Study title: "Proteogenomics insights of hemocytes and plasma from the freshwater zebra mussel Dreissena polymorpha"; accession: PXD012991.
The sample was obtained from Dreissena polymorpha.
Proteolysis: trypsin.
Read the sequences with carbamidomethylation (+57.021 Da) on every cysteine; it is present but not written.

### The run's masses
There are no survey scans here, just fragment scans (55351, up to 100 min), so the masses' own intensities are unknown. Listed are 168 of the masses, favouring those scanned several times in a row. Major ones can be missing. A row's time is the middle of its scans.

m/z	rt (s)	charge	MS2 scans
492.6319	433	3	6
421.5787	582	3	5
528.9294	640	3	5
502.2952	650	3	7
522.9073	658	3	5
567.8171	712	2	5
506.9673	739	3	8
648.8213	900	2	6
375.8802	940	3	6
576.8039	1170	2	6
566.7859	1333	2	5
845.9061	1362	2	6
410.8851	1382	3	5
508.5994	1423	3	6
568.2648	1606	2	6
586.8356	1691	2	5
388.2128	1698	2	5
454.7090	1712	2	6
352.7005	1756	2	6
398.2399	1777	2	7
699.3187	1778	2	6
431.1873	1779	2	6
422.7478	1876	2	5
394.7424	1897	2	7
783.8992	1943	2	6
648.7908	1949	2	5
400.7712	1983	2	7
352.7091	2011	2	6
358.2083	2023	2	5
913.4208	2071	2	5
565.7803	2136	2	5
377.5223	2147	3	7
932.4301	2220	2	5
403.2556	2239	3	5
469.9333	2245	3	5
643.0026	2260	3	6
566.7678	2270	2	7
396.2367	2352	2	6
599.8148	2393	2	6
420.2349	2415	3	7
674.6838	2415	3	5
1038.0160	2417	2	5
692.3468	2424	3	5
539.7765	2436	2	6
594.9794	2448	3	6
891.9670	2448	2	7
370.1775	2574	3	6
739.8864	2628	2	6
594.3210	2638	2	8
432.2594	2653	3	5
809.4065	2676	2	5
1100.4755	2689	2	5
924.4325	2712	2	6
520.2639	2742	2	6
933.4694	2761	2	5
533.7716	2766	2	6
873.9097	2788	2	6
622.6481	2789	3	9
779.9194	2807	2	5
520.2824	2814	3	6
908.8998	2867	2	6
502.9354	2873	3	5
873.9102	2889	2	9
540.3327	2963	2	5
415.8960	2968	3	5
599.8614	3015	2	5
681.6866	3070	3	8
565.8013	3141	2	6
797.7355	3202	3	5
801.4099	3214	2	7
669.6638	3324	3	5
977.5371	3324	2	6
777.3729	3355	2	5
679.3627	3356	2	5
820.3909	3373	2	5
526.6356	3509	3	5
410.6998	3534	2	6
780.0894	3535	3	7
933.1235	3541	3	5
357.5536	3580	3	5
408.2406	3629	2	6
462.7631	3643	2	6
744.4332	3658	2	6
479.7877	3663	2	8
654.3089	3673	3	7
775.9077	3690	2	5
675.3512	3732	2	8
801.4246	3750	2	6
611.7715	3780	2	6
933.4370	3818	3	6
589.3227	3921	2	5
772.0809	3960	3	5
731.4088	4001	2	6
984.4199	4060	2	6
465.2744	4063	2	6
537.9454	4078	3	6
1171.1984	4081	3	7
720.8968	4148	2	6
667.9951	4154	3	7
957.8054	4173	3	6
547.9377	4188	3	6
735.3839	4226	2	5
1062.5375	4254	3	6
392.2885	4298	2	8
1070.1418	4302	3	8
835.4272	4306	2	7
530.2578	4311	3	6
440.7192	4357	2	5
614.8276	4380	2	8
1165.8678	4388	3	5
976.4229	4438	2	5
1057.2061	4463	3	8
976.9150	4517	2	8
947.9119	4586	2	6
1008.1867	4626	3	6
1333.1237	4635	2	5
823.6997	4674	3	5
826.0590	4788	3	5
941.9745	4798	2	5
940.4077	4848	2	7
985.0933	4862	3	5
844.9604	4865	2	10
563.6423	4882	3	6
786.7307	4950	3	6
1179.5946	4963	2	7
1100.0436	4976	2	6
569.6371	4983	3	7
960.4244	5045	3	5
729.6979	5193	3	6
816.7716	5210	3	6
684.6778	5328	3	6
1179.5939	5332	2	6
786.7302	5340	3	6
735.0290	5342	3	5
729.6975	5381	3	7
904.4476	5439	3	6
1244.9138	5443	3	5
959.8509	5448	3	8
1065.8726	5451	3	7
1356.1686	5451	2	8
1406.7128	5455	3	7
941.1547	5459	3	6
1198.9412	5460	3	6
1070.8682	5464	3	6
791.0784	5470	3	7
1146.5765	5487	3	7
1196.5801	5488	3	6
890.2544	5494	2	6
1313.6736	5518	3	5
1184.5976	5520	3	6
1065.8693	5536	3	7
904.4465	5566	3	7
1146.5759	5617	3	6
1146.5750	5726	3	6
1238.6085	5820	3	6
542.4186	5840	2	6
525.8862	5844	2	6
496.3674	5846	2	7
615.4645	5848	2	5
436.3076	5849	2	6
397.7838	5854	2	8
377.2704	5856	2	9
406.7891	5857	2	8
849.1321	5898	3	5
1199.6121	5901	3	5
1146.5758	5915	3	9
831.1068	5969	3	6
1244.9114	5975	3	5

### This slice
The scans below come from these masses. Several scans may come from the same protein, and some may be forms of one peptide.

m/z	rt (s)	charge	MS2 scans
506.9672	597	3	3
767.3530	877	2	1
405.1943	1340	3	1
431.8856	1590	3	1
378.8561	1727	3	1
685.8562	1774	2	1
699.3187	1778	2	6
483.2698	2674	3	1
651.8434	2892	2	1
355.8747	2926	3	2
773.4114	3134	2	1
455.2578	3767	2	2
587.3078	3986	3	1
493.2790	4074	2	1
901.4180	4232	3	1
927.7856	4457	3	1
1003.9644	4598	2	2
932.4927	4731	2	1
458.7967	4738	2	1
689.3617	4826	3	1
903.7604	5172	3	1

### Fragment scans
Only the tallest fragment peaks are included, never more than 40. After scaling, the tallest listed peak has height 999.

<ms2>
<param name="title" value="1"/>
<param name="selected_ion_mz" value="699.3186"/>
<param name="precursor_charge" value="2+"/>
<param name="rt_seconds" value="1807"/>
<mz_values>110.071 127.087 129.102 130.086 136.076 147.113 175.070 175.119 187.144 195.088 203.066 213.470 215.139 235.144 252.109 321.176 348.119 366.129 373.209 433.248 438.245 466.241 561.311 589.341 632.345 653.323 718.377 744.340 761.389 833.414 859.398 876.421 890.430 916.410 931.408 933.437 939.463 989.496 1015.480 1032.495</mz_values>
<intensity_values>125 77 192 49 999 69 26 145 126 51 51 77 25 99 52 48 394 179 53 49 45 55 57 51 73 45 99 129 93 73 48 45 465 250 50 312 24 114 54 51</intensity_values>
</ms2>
Fragment assignments: no assignments
Plausible peptides: no reliable match

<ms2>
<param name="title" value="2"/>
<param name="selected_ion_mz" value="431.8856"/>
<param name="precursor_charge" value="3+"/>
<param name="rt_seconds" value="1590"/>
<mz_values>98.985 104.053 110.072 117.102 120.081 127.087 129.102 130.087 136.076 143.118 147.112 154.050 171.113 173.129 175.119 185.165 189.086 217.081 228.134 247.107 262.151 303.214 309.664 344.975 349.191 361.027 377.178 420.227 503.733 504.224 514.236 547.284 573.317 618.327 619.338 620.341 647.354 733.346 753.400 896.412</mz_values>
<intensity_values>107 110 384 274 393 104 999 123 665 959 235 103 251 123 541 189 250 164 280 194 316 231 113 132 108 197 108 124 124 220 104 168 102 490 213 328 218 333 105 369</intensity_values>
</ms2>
Fragment assignments: 175.119: y1 +R; 303.214: y2 +K; 547.284: y4 +DE; 618.327: y5 +A; 309.664: y5++; 733.346: y6 +D; 896.412: y7 +Y; 171.113: b2 +GI; 503.733: y8-H2O++; 504.224: y8-NH3++; 143.118: a2; 228.134: internal VQ; 136.076: imm Y
Plausible peptides:
- GIVQYDADEKR | 0.99
Protein: Exocyst complex component Sec8 (DPMN_167707, A0A9D4F515)

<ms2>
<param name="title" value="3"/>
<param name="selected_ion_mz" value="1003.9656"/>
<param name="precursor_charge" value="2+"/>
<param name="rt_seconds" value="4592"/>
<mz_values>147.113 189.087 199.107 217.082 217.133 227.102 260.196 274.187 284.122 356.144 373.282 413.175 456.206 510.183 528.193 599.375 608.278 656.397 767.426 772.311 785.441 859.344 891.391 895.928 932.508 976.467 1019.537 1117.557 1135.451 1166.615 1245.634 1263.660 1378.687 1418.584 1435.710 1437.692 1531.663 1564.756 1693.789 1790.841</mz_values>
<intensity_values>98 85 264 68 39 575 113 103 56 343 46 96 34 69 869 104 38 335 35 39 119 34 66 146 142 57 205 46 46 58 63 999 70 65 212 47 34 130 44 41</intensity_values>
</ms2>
Fragment assignments: 147.113: y1 +K; 260.196: y2 +I; 373.282: y3 +I; 599.375: y5 +PE; 656.397: y6 +G; 785.441: y7 +E; 932.508: y8 +F; 1019.537: y9 +S; 1166.615: y10 +F; 1263.660: y11 +P; 1378.687: y12 +D; 1435.710: y13 +G; 1564.756: y14 +E; 1693.789: y15 +E; 1790.841: y16 +P; 895.928: y16++; 217.082: b2 +SE; 767.426: y7-H2O; 189.087: a2; 199.107: internal EP-CO; 227.102: internal EP; 284.122: internal EGP; 356.144: internal EPE; 528.193: internal PEEGD
Plausible peptides:
- SEPEEGDPFSFEGPEIIK | 0.99
Protein: Nucleosome assembly protein 1-like 1 (DPMN_000797, A0A9D4RQ98)

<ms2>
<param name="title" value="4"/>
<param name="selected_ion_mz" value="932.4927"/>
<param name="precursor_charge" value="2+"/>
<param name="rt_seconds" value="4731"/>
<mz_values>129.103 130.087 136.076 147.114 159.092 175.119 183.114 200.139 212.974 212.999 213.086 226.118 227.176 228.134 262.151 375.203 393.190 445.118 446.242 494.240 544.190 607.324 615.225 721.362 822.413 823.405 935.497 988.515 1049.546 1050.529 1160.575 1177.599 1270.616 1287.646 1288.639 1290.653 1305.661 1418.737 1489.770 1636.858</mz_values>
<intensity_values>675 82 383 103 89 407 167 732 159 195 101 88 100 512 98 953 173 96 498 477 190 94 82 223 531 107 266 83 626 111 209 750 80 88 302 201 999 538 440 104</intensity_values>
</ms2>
Fragment assignments: 175.119: y1 +R; 262.151: y2 +S; 393.190: y3 +M; 494.240: y4 +T; 607.324: y5 +I; 721.362: y6 +N; 822.413: y7 +T; 935.497: y8 +L; 1049.546: y9 +N; 1177.599: y10 +Q; 1305.661: y11 +Q; 1418.737: y12 +I; 1489.770: y13 +A; 1636.858: y14 +F; 228.134: b2 +NL; 375.203: b3 +F; 446.242: b4 +A; 1160.575: y10-NH3; 1287.646: y11-H2O; 1288.639: y11-NH3; 200.139: a2
Plausible peptides:
- NLFAIQQNLTNITMSR | 0.99
Protein: Exocyst complex component Sec8 (DPMN_167707, A0A9D4F515)

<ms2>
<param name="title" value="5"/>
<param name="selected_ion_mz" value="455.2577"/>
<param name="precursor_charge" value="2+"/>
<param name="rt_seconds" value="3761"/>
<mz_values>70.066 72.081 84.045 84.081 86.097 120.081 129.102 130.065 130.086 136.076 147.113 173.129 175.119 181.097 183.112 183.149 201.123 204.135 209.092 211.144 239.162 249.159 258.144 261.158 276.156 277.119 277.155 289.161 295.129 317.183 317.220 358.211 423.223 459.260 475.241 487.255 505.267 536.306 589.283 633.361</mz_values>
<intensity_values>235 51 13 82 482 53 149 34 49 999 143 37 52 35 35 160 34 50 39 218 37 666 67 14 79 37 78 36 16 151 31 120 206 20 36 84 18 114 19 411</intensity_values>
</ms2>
Fragment assignments: 147.113: y1 +K; 276.156: y2 +E; 423.223: y3 +F; 536.306: y4 +L; 633.361: y5 +P; 317.183: y5++; 277.155: b2 +YL; 129.102: y1-H2O; 130.086: y1-NH3; 258.144: y2-H2O; 249.159: a2; 183.149: internal LP-CO; 211.144: internal LP; 261.158: internal LF; 277.119: internal FE; 358.211: internal PLF; 487.255: internal PLFE; 70.066: imm P; 84.045: imm E-H2O; 84.081: imm K-NH3; 86.097: imm L/I; 120.081: imm F; 136.076: imm Y
Plausible peptides:
- YLPLFEK | 0.98
Protein: Nucleosome assembly protein 1-like 1 (DPMN_000797, A0A9D4RQ98)

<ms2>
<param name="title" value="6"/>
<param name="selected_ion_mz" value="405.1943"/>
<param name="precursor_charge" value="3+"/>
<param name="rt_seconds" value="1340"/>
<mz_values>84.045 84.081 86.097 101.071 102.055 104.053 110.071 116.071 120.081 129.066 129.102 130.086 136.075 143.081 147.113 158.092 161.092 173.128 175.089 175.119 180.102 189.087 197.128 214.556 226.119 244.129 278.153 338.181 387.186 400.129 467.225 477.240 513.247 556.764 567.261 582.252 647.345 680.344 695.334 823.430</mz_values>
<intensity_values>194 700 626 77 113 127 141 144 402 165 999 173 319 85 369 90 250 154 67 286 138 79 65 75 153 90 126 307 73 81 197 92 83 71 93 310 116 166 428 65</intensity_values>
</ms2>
Fragment assignments: 175.119: y1 +R; 338.181: y2 +Y; 467.225: y3 +E; 582.252: y4 +D; 695.334: y5 +L; 823.430: y6 +K; 513.247: y8++ +SD; 556.764: y9++ +S; 189.087: b2 +TS; 158.092: y1-NH3; 161.092: a2; 84.045: imm E-H2O; 84.081: imm K-NH3; 86.097: imm L/I; 102.055: imm E; 136.075: imm Y
Plausible peptides:
- TSSDKLDEYR | 0.99
Protein: UDP-N-acetylglucosamine diphosphorylase (DPMN_012763, A0A9D4N328)

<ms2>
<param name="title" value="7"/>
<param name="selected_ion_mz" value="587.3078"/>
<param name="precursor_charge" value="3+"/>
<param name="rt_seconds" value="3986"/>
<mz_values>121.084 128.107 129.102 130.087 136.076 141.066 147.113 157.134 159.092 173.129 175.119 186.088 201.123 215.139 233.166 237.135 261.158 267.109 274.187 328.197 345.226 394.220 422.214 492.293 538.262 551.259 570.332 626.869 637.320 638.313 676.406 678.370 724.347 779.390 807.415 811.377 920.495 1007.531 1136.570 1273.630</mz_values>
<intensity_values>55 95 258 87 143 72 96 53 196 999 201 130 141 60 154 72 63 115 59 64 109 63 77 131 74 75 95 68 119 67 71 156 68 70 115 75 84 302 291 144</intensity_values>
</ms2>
Fragment assignments: 175.119: y1 +R; 274.187: y2 +V; 345.226: y3 +A; 492.293: y4 +F; 678.370: y5 +W; 807.415: y6 +E; 920.495: y7 +L; 1007.531: y8 +S; 1136.570: y9 +E; 1273.630: y10 +H; 637.320: y10++; 779.390: y13++ +ANV; 201.123: b2 +TV; 328.197: y3-NH3; 173.129: a2; 186.088: internal AN; 237.135: internal VH; 267.109: internal HE; 422.214: internal ANVH; 159.092: imm W
Plausible peptides:
- TVANVHESLEWFAVR selected as M+2 | 0.99
Protein: Exocyst complex component Sec8 (DPMN_167707, A0A9D4F515)

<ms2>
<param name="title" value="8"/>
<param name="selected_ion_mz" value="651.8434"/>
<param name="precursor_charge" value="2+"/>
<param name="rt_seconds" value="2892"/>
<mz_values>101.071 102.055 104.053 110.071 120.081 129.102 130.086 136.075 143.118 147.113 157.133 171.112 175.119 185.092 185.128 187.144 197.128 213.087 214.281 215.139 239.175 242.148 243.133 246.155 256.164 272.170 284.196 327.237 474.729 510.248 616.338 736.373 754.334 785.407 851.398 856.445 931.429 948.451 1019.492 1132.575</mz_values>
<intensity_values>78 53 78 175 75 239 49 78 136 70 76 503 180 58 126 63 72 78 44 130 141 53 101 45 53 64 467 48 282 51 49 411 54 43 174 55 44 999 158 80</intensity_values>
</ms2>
Fragment assignments: 175.119: y1 +R; 736.373: y7; 851.398: y8 +D; 948.451: y9 +P; 474.729: y9++; 1019.492: y10 +A; 510.248: y10++; 1132.575: y11 +L; 171.112: b2 +VA; 284.196: b3 +L; 931.429: y9-NH3; 143.118: a2; 157.133: internal AL-CO; 185.092: internal PD-CO; 185.128: internal AL; 213.087: internal PD; 256.164: internal ALA; 136.075: imm Y
Plausible peptides:
- VALAPDGNGGLYR | 0.99
Protein: UDP-N-acetylglucosamine diphosphorylase (DPMN_012763, A0A9D4N328)

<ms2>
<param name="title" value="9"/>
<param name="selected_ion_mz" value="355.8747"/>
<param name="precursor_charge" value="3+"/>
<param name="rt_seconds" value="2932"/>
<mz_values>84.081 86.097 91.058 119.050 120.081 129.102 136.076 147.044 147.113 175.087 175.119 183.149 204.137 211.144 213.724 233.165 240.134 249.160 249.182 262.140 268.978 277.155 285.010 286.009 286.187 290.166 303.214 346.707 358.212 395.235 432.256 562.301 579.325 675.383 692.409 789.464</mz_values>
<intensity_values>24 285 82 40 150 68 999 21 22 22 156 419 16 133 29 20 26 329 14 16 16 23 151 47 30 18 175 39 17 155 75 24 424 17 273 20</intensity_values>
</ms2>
Compared with scan 5, this peptide measures about 156.10 Da heavier. Recurring here: scan 5's b2. Shifted by that mass: that scan's y1 to 303.214 (y2 here), y2 to 432.256 (y3 here), y3 to 579.325 (y4 here), y4 to 692.409 (y5 here), y5 to 789.464 (y6 here).
Fragment assignments: 175.119: y1 +R; 303.214: y2 +K; 432.256: y3 +E; 579.325: y4 +F; 290.166: y4++; 692.409: y5 +L; 346.707: y5++; 789.464: y6 +P; 395.235: y6++; 277.155: b2 +YL; 286.187: y2-NH3; 562.301: y4-NH3; 675.383: y5-NH3; 249.160: a2; 183.149: internal LP-CO; 211.144: internal LP; 358.212: internal PLF; 84.081: imm K-NH3; 86.097: imm L/I; 120.081: imm F; 136.076: imm Y
Plausible peptides:
- YLPLFEKR | 0.99
Protein: Nucleosome assembly protein 1-like 1 (DPMN_000797, A0A9D4RQ98)

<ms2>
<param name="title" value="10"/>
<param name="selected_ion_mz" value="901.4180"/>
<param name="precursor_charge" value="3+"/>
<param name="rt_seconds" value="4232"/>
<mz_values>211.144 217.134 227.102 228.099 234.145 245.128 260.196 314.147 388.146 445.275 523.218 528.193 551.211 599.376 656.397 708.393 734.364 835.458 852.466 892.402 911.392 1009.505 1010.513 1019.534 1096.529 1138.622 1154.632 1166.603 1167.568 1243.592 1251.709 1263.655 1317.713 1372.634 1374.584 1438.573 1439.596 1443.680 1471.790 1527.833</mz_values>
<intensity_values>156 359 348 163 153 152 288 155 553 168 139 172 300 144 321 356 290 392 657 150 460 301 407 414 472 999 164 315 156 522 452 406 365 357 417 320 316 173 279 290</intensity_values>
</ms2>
Fragment assignments: 260.196: y2 +IK; 599.376: y5 +PEI; 656.397: y6 +G; 1019.534: y9 +SFE; 1166.603: y10 +F; 1263.655: y11 +P; 911.392: b7; 1438.573: b12; 1374.584: b12-CH4SO; 528.193: internal PEEGD
Plausible peptides:
- EYVM[Oxidation]RSEPEEGDPFSFEGPEIIK selected as M+1 | 0.90
Protein: Nucleosome assembly protein 1-like 1 (DPMN_000797, A0A9D4RQ98)

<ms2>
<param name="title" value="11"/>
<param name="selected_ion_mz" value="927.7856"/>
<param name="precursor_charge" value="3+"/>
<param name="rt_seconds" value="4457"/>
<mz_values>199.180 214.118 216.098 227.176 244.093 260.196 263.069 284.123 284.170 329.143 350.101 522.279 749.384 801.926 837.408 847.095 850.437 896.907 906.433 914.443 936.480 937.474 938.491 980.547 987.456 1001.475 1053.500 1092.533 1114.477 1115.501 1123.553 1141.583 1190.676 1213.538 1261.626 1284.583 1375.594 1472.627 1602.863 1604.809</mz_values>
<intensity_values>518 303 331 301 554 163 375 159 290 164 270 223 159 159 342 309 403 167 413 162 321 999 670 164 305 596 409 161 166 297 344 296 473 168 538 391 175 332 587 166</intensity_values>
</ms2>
Fragment assignments: 260.196: y2 +IK; 980.547: y8; 1190.676: y10 +PI; 1602.863: y14; 801.926: y14++; 214.118: b2 +NV; 329.143: b3 +D; 850.437: y7-NH3; 1115.501: b10-CH4SO
Plausible peptides:
- NVDM[Oxidation]LSDM[Oxidation]IQPADEPILNHLQDIK | 0.90
Protein: Nucleosome assembly protein 1-like 1 (DPMN_000797, A0A9D4RQ98)

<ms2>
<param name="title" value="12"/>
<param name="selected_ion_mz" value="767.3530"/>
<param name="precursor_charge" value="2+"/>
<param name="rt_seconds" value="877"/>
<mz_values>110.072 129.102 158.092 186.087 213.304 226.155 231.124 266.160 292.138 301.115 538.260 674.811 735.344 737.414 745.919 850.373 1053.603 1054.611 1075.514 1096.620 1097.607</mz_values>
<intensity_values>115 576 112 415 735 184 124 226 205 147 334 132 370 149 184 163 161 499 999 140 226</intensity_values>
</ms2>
Fragment assignments: 735.344: y6; 850.373: y7 +D; 1075.514: y9 +PK; 538.260: y9++; 674.811: y12++ +DSA; 186.087: b2 +NA; 301.115: b3 +D; 158.092: a2; 226.155: internal PK
Plausible peptides:
- NADSAPKDTPTTCR | 0.90
Protein: UDP-N-acetylglucosamine diphosphorylase (DPMN_012763, A0A9D4N328)

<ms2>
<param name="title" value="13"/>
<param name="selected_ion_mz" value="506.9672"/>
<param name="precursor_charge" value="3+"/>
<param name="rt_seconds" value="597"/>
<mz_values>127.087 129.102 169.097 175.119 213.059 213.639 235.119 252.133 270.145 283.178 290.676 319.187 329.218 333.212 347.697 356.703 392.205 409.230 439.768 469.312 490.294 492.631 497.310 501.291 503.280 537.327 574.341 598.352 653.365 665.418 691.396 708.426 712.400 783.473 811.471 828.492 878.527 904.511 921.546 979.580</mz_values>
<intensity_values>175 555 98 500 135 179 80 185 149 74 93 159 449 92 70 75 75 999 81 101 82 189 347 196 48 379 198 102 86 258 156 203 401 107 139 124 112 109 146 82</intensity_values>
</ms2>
Fragment assignments: no assignments
Plausible peptides: none found

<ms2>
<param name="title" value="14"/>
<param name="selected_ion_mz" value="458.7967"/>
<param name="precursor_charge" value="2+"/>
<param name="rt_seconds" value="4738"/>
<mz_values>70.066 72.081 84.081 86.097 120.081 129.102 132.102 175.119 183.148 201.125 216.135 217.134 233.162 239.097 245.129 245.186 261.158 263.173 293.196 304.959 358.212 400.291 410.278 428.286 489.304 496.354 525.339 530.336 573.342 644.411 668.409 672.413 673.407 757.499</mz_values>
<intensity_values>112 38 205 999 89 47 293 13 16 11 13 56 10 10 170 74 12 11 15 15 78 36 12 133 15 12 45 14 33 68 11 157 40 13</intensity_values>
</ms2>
Fragment assignments: 132.102: y1 +I; 245.186: y2 +L; 489.304: y4 +PF; 216.135: b2 +KS; 428.286: b4 +IV; 525.339: b5 +P; 263.173: b5++; 672.413: b6 +F; 410.278: b4-H2O; 400.291: a4; 644.411: a6; 201.125: internal SI; 217.134: internal PF-CO; 245.129: internal PF; 261.158: internal FL; 358.212: internal PFL; 70.066: imm P; 72.081: imm V; 84.081: imm K-NH3; 86.097: imm L/I; 120.081: imm F
Plausible peptides:
- KSIVPFLI | 0.99
Protein: very-long-chain enoyl-CoA reductase (DPMN_174952, A0A9D4E6Y3)

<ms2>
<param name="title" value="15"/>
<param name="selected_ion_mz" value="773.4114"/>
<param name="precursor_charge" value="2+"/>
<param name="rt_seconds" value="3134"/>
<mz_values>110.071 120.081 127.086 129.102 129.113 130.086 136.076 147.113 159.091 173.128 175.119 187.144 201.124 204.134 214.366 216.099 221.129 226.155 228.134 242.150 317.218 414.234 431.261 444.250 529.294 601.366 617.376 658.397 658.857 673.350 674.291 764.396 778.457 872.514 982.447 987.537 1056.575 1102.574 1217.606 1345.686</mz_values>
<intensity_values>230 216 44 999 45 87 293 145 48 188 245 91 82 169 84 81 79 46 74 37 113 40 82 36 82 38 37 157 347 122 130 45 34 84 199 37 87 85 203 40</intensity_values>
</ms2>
Fragment assignments: 147.113: y1 +K; 204.134: y2 +G; 317.218: y3 +L; 431.261: y4 +N; 601.366: y6 +GL; 658.397: y7 +G; 872.514: y9 +TL; 987.537: y10 +D; 1102.574: y11 +D; 1217.606: y12 +D; 1345.686: y13 +K; 673.350: y13++; 201.124: b2 +SL; 444.250: b4 +KD; 674.291: b6 +DD; 129.102: y1-H2O; 130.086: y1-NH3; 414.234: y4-NH3; 173.128: a2; 764.396: precursor-H2O++; 228.134: internal LGG
Plausible peptides:
- SLKDDDTLGGLNLGK | 0.99
Protein: very-long-chain enoyl-CoA reductase (DPMN_174952, A0A9D4E6Y3)

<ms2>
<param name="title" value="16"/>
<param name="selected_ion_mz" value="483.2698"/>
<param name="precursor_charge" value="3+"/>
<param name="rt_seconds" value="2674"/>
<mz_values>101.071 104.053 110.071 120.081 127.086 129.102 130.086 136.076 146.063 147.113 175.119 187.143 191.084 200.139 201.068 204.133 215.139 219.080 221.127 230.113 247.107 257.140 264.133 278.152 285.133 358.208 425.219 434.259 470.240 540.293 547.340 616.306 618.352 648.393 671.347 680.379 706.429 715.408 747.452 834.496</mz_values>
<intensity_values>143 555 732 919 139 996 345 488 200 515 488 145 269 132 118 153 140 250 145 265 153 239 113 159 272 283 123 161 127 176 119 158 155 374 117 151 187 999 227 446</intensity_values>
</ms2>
Fragment assignments: 175.119: y1 +R; 618.352: y5; 715.408: y6 +P; 358.208: y6++; 616.306: b5-H2O; 101.071: a1; 264.133: a2; 136.076: imm Y
Plausible peptides:
- QYLTQVPSLKDR | 0.90
Protein: Tubulin--tyrosine ligase-like protein 12 SET-like domain-containing protein (DPMN_042612, A0A9D4CZE8)

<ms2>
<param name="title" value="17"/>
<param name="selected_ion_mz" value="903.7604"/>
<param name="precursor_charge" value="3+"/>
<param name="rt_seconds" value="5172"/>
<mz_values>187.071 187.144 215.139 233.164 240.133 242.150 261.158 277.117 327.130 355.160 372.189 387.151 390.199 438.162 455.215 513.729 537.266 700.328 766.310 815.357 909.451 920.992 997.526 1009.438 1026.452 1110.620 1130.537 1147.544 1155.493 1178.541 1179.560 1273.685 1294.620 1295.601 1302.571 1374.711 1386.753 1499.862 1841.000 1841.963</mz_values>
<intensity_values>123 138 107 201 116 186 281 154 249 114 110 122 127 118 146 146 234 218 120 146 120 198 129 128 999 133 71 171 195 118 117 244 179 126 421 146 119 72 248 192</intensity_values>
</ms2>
Fragment assignments: 261.158: y2 +NK; 390.199: y3 +E; 537.266: y4 +F; 700.328: y5 +Y; 815.357: y6 +D; 1026.452: y8 +PN; 513.729: y8++; 1155.493: y9 +E; 1302.571: y10 +F; 1147.544: b10; 1294.620: b11 +F; 372.189: y3-H2O; 240.133: b2-H2O; 355.160: b3-H2O; 187.144: internal TL-CO; 215.139: internal TL; 242.150: internal LQ; 277.117: internal FE; 327.130: internal PND
Plausible peptides:
- EKDPMGFTLQFIFEPNDYFENK | 0.90
Protein: Nucleosome assembly protein 1-like 1 (DPMN_000797, A0A9D4RQ98)

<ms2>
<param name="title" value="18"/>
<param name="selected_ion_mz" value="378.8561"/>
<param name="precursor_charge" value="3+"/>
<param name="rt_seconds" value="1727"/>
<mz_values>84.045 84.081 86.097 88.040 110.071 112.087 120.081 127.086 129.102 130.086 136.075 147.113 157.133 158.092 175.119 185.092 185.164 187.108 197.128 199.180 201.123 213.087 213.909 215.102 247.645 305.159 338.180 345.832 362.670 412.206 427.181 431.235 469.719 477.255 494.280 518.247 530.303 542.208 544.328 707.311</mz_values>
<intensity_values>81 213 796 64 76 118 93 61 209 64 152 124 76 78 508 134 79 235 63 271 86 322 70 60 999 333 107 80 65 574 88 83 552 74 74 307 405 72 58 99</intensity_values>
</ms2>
Fragment assignments: 175.119: y1 +R; 494.280: y3 +YR; 247.645: y3++; 305.159: y4++ +D; 362.670: y5++ +D; 412.206: y6++ +V; 469.719: y7++ +D; 518.247: y8++ +P; 345.832: y8+++; 197.128: b2 +VP; 158.092: y1-NH3; 477.255: y3-NH3; 707.311: y5-NH3; 185.092: internal PD-CO; 187.108: internal DV-CO; 213.087: internal PD; 215.102: internal DV; 427.181: internal PDVD; 542.208: internal PDVDD; 88.040: imm D; 112.087: imm R-NH3; 136.075: imm Y
Plausible peptides:
- VPDVDDYRR | 0.99
Protein: Cytochrome b-c1 complex subunit Rieske, mitochondrial (DPMN_176716, A0A9D4E9Z3)

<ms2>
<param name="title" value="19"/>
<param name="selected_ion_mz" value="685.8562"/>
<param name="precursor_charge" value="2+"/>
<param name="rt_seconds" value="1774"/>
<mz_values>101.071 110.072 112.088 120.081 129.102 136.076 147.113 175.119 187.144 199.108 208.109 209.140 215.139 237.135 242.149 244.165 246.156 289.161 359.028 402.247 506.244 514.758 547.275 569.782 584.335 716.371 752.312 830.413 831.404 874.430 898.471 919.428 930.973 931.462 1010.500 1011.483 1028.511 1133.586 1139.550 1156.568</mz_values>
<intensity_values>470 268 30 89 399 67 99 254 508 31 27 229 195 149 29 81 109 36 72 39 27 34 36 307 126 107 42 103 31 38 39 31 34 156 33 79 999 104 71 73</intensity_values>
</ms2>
Fragment assignments: 175.119: y1 +R; 289.161: y2 +N; 402.247: y3 +L; 716.371: y6 +GQE; 830.413: y7 +N; 931.462: y8 +T; 1028.511: y9 +P; 514.758: y9++; 1156.568: y10 +Q; 215.139: b2 +TL; 1010.500: y9-H2O; 1011.483: y9-NH3; 506.244: y9-NH3++; 1139.550: y10-NH3; 569.782: y10-H2O++; 187.144: a2; 199.108: internal PT; 242.149: internal LQ; 101.071: imm Q; 112.088: imm R-NH3
Plausible peptides:
- TLQPTNGQELNR | 0.99
Protein: Exocyst complex component Sec8 (DPMN_167707, A0A9D4F515)

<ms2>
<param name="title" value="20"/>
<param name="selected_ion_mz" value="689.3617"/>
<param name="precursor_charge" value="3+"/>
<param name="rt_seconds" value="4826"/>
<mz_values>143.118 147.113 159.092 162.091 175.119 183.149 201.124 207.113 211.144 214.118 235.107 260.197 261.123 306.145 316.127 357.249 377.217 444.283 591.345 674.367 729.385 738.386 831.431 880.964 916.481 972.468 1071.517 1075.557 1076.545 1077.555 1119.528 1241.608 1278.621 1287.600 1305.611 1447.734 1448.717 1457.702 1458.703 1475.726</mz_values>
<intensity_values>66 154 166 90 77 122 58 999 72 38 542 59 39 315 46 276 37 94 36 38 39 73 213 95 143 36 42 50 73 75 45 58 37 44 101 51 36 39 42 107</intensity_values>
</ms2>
Fragment assignments: 147.113: y1 +K; 260.197: y2 +L; 357.249: y3 +P; 444.283: y4 +S; 591.345: y5 +F; 738.386: y12++; 831.431: y13++ +W; 880.964: y14++ +V; 916.481: y15++ +A; 235.107: b2 +SF; 306.145: b3 +A; 1475.726: b12; 729.385: y12-H2O++; 1457.702: b12-H2O; 207.113: a2; 183.149: internal PL-CO; 211.144: internal PL; 316.127: internal WE; 159.092: imm W; 1458.703: b12-H2O isotope
Plausible peptides:
- SFAVWEVLREEEFSPLK | 0.99
Protein: UDP-N-acetylglucosamine diphosphorylase (DPMN_012763, A0A9D4N328)

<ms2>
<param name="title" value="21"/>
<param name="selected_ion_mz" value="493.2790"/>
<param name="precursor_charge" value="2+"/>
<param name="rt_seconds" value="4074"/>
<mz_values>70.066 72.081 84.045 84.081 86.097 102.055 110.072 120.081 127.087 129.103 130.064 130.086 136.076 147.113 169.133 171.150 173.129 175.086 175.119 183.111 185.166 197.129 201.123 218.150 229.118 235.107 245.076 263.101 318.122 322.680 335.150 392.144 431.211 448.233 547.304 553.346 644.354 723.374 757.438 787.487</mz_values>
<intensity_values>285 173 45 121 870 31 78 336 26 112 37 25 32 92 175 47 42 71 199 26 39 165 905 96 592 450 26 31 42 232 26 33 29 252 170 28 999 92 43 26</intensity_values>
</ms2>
Fragment assignments: 175.119: y1 +R; 335.150: y2 +C; 448.233: y3 +I; 547.304: y4 +V; 644.354: y5 +P; 322.680: y5++; 757.438: y6 +L; 229.118: b2 +DL; 318.122: y2-NH3; 431.211: y3-NH3; 201.123: a2; 169.133: internal PV-CO; 197.129: internal PV; 70.066: imm P; 72.081: imm V; 86.097: imm L/I
Plausible peptides:
- DLLPVICR | 0.99
Protein: Tubulin--tyrosine ligase-like protein 12 SET-like domain-containing protein (DPMN_042612, A0A9D4CZE8)

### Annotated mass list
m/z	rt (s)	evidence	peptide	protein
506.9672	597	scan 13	unknown	-
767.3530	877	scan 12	NADSAPKDTPTTCR	UDP-N-acetylglucosamine diphosphorylase (A0A9D4N328)
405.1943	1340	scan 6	TSSDKLDEYR	UDP-N-acetylglucosamine diphosphorylase (A0A9D4N328)
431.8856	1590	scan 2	GIVQYDADEKR	Exocyst complex component Sec8 (A0A9D4F515)
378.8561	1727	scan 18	VPDVDDYRR	Cytochrome b-c1 complex subunit Rieske, mitochondrial (A0A9D4E9Z3)
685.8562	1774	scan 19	TLQPTNGQELNR	Exocyst complex component Sec8 (A0A9D4F515)
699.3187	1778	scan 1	unknown	-
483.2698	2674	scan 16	QYLTQVPSLKDR	Tubulin--tyrosine ligase-like protein 12 SET-like domain-containing protein (A0A9D4CZE8)
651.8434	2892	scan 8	VALAPDGNGGLYR	UDP-N-acetylglucosamine diphosphorylase (A0A9D4N328)
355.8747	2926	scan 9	YLPLFEKR	Nucleosome assembly protein 1-like 1 (A0A9D4RQ98)
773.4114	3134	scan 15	SLKDDDTLGGLNLGK	very-long-chain enoyl-CoA reductase (A0A9D4E6Y3)
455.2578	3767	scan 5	YLPLFEK	Nucleosome assembly protein 1-like 1 (A0A9D4RQ98)
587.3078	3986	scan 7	TVANVHESLEWFAVR selected as M+2	Exocyst complex component Sec8 (A0A9D4F515)
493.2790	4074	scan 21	DLLPVICR	Tubulin--tyrosine ligase-like protein 12 SET-like domain-containing protein (A0A9D4CZE8)
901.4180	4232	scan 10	EYVM[Oxidation]RSEPEEGDPFSFEGPEIIK selected as M+1	Nucleosome assembly protein 1-like 1 (A0A9D4RQ98)
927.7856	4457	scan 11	NVDM[Oxidation]LSDM[Oxidation]IQPADEPILNHLQDIK	Nucleosome assembly protein 1-like 1 (A0A9D4RQ98)
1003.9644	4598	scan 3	SEPEEGDPFSFEGPEIIK	Nucleosome assembly protein 1-like 1 (A0A9D4RQ98)
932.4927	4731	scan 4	NLFAIQQNLTNITMSR	Exocyst complex component Sec8 (A0A9D4F515)
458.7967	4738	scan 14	KSIVPFLI	very-long-chain enoyl-CoA reductase (A0A9D4E6Y3)
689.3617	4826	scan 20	SFAVWEVLREEEFSPLK	UDP-N-acetylglucosamine diphosphorylase (A0A9D4N328)
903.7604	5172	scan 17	EKDPMGFTLQFIFEPNDYFENK	Nucleosome assembly protein 1-like 1 (A0A9D4RQ98)

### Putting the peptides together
- Scans 2, 4, 7 and 19: 4 peptides of Exocyst complex component Sec8 (DPMN_167707, A0A9D4F515). These scans cover residues 233-243, 267-278, 322-336 and 484-499 of its 574 residues.
- Scans 3, 5, 9, 10, 11 and 17: 6 peptides of Nucleosome assembly protein 1-like 1 (DPMN_000797, A0A9D4RQ98). These scans cover residues 111-118, 199-222, 227-248 and 253-275 of its 409 residues.
- Scans 6, 8, 12 and 20: 4 peptides of UDP-N-acetylglucosamine diphosphorylase (DPMN_012763, A0A9D4N328). These scans cover residues 111-120, 245-257 and 421-451 of its 548 residues.
- Scans 14 and 15: 2 peptides of very-long-chain enoyl-CoA reductase (DPMN_174952, A0A9D4E6Y3). These scans cover residues 54-68 and 295-302 of its 302 residues.
- Scans 16 and 21: 2 peptides of Tubulin--tyrosine ligase-like protein 12 SET-like domain-containing protein (DPMN_042612, A0A9D4CZE8). These scans cover residues 111-122 and 346-353 of its 583 residues.